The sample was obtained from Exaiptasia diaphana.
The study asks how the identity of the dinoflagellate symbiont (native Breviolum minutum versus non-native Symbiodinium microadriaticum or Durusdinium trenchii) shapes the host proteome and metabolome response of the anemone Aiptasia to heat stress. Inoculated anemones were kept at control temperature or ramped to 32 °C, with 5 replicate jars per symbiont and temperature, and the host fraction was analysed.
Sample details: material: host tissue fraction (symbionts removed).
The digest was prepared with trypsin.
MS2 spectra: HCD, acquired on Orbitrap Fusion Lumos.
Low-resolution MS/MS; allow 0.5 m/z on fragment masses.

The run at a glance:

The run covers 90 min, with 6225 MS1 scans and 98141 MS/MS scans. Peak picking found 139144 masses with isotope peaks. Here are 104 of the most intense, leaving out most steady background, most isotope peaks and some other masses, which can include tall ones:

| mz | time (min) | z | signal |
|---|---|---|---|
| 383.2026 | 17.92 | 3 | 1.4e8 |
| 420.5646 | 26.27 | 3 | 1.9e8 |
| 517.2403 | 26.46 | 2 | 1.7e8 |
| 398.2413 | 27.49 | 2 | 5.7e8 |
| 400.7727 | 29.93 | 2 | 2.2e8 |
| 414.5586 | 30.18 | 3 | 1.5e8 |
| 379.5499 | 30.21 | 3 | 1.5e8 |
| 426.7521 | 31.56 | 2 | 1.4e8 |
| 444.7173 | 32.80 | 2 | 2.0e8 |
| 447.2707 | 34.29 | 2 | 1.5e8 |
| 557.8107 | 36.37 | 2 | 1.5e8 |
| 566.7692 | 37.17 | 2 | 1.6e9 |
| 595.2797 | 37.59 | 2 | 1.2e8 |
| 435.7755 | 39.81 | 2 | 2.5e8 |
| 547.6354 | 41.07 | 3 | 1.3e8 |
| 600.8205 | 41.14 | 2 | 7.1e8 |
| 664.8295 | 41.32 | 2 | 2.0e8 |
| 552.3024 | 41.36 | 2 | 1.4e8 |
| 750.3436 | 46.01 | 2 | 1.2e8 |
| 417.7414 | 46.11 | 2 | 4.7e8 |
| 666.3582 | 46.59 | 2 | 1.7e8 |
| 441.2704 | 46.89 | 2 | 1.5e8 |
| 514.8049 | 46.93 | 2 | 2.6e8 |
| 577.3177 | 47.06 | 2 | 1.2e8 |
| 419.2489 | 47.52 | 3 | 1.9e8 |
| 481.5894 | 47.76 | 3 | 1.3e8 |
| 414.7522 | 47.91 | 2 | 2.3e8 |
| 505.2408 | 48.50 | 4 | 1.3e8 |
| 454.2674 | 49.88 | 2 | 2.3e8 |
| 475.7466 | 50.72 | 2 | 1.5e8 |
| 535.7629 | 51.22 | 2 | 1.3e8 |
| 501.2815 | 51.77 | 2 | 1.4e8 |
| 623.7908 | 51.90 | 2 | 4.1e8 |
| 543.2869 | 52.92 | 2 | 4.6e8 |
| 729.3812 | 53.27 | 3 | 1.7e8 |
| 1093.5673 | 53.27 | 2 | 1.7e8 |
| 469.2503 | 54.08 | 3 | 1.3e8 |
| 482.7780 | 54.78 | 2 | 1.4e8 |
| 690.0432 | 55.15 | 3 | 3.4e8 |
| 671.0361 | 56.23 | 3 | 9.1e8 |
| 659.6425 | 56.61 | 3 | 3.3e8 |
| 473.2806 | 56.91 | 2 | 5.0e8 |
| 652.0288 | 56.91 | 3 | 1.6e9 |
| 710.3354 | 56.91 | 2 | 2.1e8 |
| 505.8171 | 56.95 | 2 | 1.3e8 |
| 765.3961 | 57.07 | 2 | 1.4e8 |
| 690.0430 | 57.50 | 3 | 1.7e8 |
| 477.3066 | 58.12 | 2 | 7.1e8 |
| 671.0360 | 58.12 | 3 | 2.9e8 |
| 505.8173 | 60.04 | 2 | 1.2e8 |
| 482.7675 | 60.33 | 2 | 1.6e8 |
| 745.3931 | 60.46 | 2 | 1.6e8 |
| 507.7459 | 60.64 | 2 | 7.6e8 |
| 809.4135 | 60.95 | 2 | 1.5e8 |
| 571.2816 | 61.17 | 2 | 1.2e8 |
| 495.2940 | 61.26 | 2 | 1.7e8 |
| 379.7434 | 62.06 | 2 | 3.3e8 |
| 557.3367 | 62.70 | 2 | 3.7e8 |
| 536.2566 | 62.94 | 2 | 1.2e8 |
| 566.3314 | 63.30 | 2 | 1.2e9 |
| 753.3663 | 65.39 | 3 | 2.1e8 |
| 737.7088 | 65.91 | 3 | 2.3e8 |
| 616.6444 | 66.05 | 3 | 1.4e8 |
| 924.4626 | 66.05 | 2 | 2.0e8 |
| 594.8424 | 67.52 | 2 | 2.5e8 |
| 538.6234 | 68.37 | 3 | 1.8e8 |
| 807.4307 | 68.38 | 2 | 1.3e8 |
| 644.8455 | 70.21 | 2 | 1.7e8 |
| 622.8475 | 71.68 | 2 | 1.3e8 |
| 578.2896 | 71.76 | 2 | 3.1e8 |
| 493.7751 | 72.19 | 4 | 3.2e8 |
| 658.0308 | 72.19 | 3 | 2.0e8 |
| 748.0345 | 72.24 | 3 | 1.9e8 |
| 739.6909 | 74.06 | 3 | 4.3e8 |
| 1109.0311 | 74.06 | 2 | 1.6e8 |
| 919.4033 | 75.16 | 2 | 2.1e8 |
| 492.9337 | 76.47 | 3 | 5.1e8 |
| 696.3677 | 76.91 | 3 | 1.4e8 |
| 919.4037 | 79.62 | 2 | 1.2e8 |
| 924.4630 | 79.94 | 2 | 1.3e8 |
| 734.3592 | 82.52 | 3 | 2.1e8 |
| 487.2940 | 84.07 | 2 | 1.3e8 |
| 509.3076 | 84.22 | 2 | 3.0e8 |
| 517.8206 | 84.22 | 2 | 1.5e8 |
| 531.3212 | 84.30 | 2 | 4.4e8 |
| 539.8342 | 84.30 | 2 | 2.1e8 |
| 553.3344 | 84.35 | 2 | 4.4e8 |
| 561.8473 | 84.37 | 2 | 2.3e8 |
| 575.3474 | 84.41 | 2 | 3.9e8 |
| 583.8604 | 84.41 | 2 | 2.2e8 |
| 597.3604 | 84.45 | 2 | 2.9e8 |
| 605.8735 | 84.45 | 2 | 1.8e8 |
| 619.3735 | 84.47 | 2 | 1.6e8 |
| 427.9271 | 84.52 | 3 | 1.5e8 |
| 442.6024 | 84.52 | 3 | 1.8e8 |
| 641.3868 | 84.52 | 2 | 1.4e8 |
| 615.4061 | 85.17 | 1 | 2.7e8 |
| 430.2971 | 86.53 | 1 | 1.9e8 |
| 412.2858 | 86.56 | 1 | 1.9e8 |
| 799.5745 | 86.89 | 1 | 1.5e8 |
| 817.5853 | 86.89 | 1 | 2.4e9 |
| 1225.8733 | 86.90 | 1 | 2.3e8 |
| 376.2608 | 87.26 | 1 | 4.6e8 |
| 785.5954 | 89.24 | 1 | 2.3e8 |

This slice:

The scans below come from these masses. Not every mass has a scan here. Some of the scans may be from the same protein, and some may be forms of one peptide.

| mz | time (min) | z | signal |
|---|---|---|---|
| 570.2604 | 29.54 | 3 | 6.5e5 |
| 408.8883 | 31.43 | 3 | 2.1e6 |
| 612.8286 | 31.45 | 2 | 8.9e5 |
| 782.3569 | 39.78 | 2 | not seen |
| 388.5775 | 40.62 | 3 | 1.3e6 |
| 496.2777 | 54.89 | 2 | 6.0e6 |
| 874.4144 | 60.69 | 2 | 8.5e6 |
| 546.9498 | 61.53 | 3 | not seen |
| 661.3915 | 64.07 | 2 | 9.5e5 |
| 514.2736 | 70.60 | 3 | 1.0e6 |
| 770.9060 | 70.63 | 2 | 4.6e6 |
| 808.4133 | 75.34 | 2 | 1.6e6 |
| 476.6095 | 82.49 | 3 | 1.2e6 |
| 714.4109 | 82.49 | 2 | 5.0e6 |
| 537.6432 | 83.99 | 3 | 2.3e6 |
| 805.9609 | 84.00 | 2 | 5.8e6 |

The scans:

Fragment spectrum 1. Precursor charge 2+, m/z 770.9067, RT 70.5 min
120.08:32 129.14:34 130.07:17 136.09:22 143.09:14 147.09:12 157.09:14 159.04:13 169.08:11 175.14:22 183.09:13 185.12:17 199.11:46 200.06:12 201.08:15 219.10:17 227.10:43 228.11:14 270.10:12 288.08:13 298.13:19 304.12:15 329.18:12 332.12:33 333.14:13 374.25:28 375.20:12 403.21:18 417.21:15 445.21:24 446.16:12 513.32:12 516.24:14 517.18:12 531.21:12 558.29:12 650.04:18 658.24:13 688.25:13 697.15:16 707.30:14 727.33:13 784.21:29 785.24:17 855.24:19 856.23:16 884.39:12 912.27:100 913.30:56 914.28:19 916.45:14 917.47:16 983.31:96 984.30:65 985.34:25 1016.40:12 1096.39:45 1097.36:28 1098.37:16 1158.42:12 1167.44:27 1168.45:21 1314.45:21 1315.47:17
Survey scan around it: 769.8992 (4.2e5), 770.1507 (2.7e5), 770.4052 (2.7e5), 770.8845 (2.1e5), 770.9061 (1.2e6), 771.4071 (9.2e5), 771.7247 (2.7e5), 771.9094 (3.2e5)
Peak assignments:
175.14  y1
304.12  y2
697.15  y5
784.21  y6
855.24  y7
912.27  y8
983.31  y9
1096.39  y10
1167.44  y11
1314.45  y12
227.10  b2
374.25  b3
445.21  b4
558.29  b5
157.09  y1-H2O
199.11  a2
417.21  a4
120.08  imm F
136.09  imm Y
785.24  y6 iso1
913.30  y8 iso1
984.30  y9 iso1
1097.36  y10 iso1
1168.45  y11 iso1
1315.47  y12 iso1
Potential peptides:
1. ILFALAGASYTEER | very high, 99%

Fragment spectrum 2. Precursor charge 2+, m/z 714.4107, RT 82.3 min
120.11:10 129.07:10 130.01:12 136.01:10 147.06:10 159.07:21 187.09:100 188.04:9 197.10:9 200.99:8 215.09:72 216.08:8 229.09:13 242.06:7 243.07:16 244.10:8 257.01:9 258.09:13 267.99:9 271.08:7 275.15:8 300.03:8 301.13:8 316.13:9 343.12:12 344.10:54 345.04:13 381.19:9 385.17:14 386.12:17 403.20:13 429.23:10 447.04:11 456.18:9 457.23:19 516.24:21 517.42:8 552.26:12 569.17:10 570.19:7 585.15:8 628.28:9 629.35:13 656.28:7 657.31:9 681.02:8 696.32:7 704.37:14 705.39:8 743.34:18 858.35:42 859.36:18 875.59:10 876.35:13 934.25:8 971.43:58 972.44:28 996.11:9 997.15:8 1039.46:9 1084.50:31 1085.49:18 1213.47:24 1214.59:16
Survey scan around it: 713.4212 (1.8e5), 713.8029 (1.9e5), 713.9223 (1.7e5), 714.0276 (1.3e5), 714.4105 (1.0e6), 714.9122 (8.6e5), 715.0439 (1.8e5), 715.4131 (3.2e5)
Peak assignments:
147.06  y1
275.15  y2
403.20  y3
516.24  y4
629.35  y5
743.34  y6
858.35  y7
971.43  y8
1084.50  y9
1213.47  y10
215.09  b2
344.10  b3
457.23  b4
129.07  y1-H2O
130.01  y1-NH3
257.01  y2-H2O
258.09  y2-NH3
385.17  y3-H2O
386.12  y3-NH3
197.10  b2-H2O
552.26  b5-H2O
187.09  a2
316.13  a3
429.23  a4
657.31  a6
517.42  y4 iso1
859.36  y7 iso1
972.44  y8 iso1
1085.49  y9 iso1
1214.59  y10 iso1
Potential peptides:
1. TLEIIDNLLQQK | very high, 99%

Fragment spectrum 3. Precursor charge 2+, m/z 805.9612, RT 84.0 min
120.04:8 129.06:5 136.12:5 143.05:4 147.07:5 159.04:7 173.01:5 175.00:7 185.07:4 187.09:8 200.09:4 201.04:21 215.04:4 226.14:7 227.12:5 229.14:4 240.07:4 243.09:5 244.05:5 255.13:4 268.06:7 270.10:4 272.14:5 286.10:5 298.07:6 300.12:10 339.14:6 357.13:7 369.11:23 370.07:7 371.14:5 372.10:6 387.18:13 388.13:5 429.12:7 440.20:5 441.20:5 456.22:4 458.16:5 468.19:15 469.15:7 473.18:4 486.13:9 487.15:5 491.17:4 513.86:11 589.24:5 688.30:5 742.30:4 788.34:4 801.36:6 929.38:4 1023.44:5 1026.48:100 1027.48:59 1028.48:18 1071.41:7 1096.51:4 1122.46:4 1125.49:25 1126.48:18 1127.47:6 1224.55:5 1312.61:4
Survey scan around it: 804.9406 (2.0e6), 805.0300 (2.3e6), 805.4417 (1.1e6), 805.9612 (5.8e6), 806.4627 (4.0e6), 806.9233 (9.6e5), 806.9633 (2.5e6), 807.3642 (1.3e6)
Peak assignments:
175.00  y1
589.24  y5
688.30  y6
801.36  y7
929.38  y8
1026.48  y9
513.86  y9 2+
1125.49  y10
201.04  b2
300.12  b3
486.13  b5
369.11  b4-H2O
468.19  b5-H2O
173.01  a2
272.14  a3
458.16  a5
387.18  y3 or b4
370.07  b4-H2O iso1
1027.48  y9 iso1
1126.48  y10 iso1
Potential peptides:
1. AEVSVVPQLVSDLVR | very high, 99%

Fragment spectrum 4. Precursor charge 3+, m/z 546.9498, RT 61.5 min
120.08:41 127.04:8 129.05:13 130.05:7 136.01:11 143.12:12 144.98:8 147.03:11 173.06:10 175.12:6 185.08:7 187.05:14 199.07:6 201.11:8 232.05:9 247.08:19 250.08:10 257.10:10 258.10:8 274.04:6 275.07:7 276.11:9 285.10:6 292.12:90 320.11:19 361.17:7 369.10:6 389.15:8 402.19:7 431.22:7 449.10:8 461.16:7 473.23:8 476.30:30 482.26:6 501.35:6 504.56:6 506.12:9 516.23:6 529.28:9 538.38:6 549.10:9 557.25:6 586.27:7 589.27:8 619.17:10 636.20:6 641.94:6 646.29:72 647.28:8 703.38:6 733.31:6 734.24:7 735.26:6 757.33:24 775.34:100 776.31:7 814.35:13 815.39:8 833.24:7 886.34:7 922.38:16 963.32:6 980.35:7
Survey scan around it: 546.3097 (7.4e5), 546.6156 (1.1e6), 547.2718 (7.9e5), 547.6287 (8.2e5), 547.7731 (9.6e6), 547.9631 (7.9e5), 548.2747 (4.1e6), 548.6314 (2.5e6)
Peak assignments:
175.12  y1
232.05  y2
402.19  y4
549.10  y5
733.31  y7
187.05  a2
173.06  y3 2+ or b3 2+
619.17  b11 2+ or y6-NH3
120.08  imm F
Potential peptides:
1. DVEPHVVEPSFGIGR as its M+1 isotope | low, 45%

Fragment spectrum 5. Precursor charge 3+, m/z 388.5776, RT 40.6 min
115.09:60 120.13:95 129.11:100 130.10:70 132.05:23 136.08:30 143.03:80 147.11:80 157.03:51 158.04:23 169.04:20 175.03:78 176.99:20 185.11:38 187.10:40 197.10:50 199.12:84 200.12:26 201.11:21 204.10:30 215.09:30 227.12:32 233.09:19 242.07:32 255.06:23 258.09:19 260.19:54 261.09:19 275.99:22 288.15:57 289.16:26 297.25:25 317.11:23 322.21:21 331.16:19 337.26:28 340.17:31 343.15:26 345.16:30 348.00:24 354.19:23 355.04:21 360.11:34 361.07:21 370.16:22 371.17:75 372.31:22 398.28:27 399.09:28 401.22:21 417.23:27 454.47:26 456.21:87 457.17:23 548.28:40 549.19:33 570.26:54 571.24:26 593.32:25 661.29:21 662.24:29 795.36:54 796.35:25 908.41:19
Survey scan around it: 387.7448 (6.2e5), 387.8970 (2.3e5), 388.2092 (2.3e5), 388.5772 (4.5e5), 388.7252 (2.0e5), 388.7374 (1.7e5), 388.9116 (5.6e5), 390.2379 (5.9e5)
Peak assignments:
147.11  y1
260.19  y2
456.21  y4
593.32  y5
297.25  y5 2+
348.00  y6 2+
795.36  y7
398.28  y7 2+
908.41  y8
143.03  b2
129.11  y1-H2O
115.09  a2
457.17  y4 iso1
796.35  y7 iso1
Potential peptides:
1. AALLTTHPVLK | very high, 99%

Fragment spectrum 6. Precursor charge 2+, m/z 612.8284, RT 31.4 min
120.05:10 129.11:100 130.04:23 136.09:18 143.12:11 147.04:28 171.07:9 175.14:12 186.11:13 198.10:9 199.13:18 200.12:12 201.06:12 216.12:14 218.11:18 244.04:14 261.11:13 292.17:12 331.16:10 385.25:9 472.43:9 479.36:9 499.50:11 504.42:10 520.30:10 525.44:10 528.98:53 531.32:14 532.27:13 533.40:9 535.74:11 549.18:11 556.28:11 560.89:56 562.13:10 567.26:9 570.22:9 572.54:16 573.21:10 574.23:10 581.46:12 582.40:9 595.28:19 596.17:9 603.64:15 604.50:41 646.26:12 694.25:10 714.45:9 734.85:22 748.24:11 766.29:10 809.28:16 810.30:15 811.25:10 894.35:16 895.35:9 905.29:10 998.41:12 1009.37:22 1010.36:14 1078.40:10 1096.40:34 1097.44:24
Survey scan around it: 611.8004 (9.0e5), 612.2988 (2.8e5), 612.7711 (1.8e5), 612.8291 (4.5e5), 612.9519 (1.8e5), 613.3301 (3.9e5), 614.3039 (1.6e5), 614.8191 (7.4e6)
Peak assignments:
147.04  y1
218.11  y2
331.16  y3
531.32  y5
646.26  y6
809.28  y7
1009.37  y9
1096.40  y10
216.12  b2
694.25  b6
894.35  b8
1078.40  b10
129.11  y1-H2O
201.06  y2-NH3
198.10  b2-H2O
199.13  b2-NH3
748.24  b7-NH3
603.64  precursor-H2O 2+
136.09  imm Y
895.35  b8 iso1
1010.36  y9 iso1
1097.44  y10 iso1
Potential peptides:
1. KSSLYDAEIAK | very high, 99%

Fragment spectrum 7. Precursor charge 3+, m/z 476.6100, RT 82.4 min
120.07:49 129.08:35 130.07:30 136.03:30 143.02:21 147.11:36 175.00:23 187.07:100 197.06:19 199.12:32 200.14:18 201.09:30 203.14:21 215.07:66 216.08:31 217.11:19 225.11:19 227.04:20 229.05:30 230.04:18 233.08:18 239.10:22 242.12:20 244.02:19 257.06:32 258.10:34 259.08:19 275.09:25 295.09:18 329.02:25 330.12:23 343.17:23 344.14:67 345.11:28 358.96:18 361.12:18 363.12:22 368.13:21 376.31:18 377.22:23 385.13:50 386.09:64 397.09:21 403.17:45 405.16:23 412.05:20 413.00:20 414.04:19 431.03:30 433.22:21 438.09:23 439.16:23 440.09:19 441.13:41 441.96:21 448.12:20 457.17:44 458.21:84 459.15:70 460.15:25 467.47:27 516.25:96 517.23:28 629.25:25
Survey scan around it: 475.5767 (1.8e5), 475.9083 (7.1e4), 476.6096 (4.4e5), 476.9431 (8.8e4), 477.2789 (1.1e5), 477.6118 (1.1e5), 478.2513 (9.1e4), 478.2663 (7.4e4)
Same neutral mass as scan 2, in a different charge state and at about the same time. The peaks in common include that scan's b2, b3, b4, y1, y2, y3, y4 and y5.
Peak assignments:
147.11  y1
275.09  y2
403.17  y3
516.25  y4
629.25  y5
215.07  b2
344.14  b3
457.17  b4
343.17  b6 2+
129.08  y1-H2O
257.06  y2-H2O
385.13  y3-H2O
197.06  b2-H2O
187.07  a2
517.23  y4 iso1
Potential peptides:
1. TLEIIDNLLQQK | very high, 99%

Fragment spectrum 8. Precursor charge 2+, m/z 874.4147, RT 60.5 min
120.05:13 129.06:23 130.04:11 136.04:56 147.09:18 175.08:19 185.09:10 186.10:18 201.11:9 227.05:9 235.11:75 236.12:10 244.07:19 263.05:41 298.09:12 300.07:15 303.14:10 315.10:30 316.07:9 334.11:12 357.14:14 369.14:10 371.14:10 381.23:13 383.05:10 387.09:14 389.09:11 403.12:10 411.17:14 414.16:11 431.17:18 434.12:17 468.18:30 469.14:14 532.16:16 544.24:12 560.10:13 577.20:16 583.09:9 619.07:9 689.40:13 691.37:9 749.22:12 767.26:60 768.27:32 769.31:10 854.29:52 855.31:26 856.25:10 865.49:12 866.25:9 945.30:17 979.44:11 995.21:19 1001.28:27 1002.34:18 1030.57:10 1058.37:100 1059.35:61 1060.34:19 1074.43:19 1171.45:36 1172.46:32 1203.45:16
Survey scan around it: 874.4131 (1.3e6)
Peak assignments:
147.09  y1
381.23  y3
468.18  y4
583.09  y5
767.26  y7
854.29  y8
1001.28  y9
1058.37  y10
1171.45  y11
263.05  b2
334.11  b3
577.20  b5
129.06  y1-H2O
749.22  y7-H2O
431.17  b4-NH3
560.10  b5-NH3
235.11  a2
865.49  precursor-H2O 2+
120.05  imm F
768.27  y7 iso1
855.31  y8 iso1
1002.34  y9 iso1
1059.35  y10 iso1
1172.46  y11 iso1
Potential peptides:
1. YVANELGFSPSDSYAK | very high, 99%

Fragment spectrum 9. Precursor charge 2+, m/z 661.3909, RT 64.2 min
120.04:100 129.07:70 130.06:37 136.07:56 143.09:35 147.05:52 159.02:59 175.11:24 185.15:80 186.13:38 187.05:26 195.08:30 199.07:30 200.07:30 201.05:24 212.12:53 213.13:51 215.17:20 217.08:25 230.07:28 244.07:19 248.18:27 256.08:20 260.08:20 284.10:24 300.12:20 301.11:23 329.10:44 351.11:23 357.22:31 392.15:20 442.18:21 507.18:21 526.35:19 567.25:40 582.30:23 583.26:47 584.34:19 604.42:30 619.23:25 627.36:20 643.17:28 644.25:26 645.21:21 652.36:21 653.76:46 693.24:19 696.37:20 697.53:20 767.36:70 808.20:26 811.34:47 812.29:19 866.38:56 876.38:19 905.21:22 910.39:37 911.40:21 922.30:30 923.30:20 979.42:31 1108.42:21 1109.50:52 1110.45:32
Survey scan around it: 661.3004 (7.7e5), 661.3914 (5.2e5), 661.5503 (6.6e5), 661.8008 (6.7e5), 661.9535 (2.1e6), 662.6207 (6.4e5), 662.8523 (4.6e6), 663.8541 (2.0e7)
Peak assignments:
147.05  y1
260.08  y2
357.22  y3
583.26  y5
696.37  y6
811.34  y7
910.39  y8
1109.50  y10
284.10  b3
129.07  y1-H2O
195.08  b2-H2O
185.15  a2
256.08  a3
652.36  precursor-H2O 2+
584.34  y5 iso1
812.29  y7 iso1
911.40  y8 iso1
1110.45  y10 iso1
Potential peptides:
1. LVAQVDLPEPIK | very high, 99%

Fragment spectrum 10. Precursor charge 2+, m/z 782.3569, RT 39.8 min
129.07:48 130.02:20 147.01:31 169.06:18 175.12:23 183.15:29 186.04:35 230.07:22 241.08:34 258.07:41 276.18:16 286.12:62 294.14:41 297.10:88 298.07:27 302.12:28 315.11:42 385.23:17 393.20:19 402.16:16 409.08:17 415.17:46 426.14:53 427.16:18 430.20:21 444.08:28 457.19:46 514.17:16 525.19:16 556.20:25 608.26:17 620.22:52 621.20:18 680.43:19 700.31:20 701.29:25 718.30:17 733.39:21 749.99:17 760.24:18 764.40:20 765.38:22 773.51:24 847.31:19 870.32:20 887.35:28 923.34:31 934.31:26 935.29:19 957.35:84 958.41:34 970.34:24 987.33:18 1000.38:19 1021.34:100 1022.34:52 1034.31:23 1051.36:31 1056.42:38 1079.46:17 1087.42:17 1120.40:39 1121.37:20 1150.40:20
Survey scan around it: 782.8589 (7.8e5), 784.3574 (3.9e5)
Peak assignments:
147.01  y1
294.14  y2
457.19  y3
620.22  y4
733.39  y5
847.31  y6
934.31  y7
1021.34  y8
1120.40  y9
315.11  b3
444.08  b4
129.07  y1-H2O
169.06  b2-H2O
297.10  b3-H2O
426.14  b4-H2O
525.19  b5-H2O
700.31  b7-NH3
1079.46  a10
773.51  precursor-H2O 2+
621.20  y4 iso1
935.29  y7 iso1
1022.34  y8 iso1
1121.37  y9 iso1
Potential peptides:
1. EGQEVSSNIYYM(+15.99)K | very high, 99%

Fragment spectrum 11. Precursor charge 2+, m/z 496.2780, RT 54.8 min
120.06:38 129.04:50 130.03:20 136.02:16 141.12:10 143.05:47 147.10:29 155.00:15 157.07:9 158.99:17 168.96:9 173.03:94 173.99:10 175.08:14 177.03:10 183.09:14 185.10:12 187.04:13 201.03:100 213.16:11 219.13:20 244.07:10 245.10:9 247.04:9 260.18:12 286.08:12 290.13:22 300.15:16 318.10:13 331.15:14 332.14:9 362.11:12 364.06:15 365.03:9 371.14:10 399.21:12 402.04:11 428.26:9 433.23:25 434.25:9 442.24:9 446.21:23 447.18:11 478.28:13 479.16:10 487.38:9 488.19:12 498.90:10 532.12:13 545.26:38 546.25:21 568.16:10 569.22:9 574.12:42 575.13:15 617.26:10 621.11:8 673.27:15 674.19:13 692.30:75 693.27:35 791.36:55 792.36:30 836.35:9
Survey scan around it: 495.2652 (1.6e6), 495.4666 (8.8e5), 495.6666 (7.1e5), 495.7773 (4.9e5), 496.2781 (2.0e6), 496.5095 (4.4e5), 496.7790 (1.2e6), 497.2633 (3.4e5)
Peak assignments:
147.10  y1
260.18  y2
331.15  y3
446.21  y4
545.26  y5
692.30  y6
791.36  y7
201.03  b2
300.15  b3
129.04  y1-H2O
183.09  b2-H2O
173.03  a2
487.38  precursor-H2O 2+
120.06  imm F
693.27  y6 iso1
792.36  y7 iso1
Potential peptides:
1. AEVFVDALK | very high, 99%

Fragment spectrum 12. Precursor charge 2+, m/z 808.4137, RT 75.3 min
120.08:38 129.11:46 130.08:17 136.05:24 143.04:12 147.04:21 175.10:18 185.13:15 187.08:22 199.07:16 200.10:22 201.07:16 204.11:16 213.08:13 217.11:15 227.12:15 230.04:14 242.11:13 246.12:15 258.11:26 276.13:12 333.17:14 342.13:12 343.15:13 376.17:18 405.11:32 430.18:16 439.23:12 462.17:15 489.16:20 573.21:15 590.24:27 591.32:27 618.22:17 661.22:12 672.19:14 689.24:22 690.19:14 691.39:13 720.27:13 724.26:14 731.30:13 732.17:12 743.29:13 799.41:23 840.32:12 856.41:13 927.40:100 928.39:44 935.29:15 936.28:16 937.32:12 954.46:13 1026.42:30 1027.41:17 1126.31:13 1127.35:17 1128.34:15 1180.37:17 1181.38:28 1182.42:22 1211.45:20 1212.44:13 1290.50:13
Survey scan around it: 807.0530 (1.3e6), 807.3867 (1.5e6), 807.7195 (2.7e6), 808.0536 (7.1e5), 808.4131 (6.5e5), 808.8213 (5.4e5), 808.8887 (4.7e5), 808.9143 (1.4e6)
Peak assignments:
147.04  y1
204.11  y2
376.17  y4
489.16  y5
618.22  y6
731.30  y7
927.40  y9
1026.42  y10
258.11  b2
405.11  b3
462.17  b4
590.24  b5
689.24  b6
1127.35  b10
129.11  y1-H2O
187.08  y2-NH3
573.21  b5-NH3
672.19  b6-NH3
230.04  a2
661.22  a6
799.41  precursor-H2O 2+
120.08  imm F
928.39  y9 iso1
1027.41  y10 iso1
Potential peptides:
1. C(+57.02)PFGQVPVLELGDGK | very high, 99%

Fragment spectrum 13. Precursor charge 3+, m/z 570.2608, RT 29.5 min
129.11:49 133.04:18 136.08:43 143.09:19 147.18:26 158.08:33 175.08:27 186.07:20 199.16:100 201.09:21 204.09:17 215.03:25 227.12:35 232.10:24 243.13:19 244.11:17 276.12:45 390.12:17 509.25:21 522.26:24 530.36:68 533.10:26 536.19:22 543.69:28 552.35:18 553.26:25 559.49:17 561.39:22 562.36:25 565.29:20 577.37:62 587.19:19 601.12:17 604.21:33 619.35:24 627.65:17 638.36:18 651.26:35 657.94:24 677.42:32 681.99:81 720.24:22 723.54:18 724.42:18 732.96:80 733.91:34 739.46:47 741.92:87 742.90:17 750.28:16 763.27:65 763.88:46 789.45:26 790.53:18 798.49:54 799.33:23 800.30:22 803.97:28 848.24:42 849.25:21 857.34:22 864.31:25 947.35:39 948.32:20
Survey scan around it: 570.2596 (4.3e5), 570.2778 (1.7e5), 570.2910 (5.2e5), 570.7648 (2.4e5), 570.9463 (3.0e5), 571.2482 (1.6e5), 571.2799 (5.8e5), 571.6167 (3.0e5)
Peak assignments:
147.18  y1
276.12  y2
619.35  y6
720.24  y7
857.34  y8
543.69  y10 2+
657.94  y12 2+
739.46  y13 2+
232.10  b2
638.36  b11 2+
129.11  y1-H2O
204.09  a2
136.08  imm Y
Potential peptides:
1. AC(+57.02)YDLTQHTNATGEK | very high, 99%

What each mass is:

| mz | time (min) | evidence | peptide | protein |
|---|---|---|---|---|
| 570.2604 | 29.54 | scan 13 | AC(+57.02)YDLTQHTNATGEK | Glycine--tRNA ligase (A0A913WR46) |
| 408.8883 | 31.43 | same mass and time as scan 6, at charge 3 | KSSLYDAEIAK | Glutathione S-transferase (A0A913YUY3) |
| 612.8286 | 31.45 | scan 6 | KSSLYDAEIAK | Glutathione S-transferase (A0A913YUY3) |
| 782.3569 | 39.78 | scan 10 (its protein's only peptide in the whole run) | EGQEVSSNIYYM(+15.99)K | Ubiquitin carboxyl-terminal hydrolase (A0A913XYB0) (rests on one peptide) |
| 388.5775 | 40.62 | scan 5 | AALLTTHPVLK | Glycine--tRNA ligase (A0A913WR46) |
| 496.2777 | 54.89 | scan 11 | AEVFVDALK | Glutathione S-transferase (A0A913YUY3) |
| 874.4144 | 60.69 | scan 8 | YVANELGFSPSDSYAK | Glutathione S-transferase (A0A913YUY3) |
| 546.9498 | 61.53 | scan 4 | DVEPHVVEPSFGIGR as its M+1 isotope (only a guess) | Glycine--tRNA ligase (A0A913WR46), if the peptide is right |
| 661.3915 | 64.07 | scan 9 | LVAQVDLPEPIK | Glycine--tRNA ligase (A0A913WR46) |
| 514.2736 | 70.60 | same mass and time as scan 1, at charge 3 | ILFALAGASYTEER | Glutathione S-transferase (A0A913YUY3) |
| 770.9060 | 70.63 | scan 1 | ILFALAGASYTEER | Glutathione S-transferase (A0A913YUY3) |
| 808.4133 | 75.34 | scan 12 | C(+57.02)PFGQVPVLELGDGK | Glutathione S-transferase (A0A913YUY3) |
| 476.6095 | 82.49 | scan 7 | TLEIIDNLLQQK | Glutathione S-transferase (A0A913YUY3) |
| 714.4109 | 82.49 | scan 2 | TLEIIDNLLQQK | Glutathione S-transferase (A0A913YUY3) |
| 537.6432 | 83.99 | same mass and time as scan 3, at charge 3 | AEVSVVPQLVSDLVR | Glycine--tRNA ligase (A0A913WR46) |
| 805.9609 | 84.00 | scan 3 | AEVSVVPQLVSDLVR | Glycine--tRNA ligase (A0A913WR46) |

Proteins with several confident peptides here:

- Scans 1, 2, 6, 7, 8, 11 and 12: 6 peptides of Glutathione S-transferase (A0A913YUY3). These scans cover residues 21-34, 49-63, 74-89, 122-144 and 190-198 of its 258 residues.
- Scans 3, 5, 9 and 13: 4 peptides of Glycine--tRNA ligase (A0A913WR46). These scans cover residues 187-197, 472-498 and 705-719 of its 741 residues. Scan 4 may belong here too.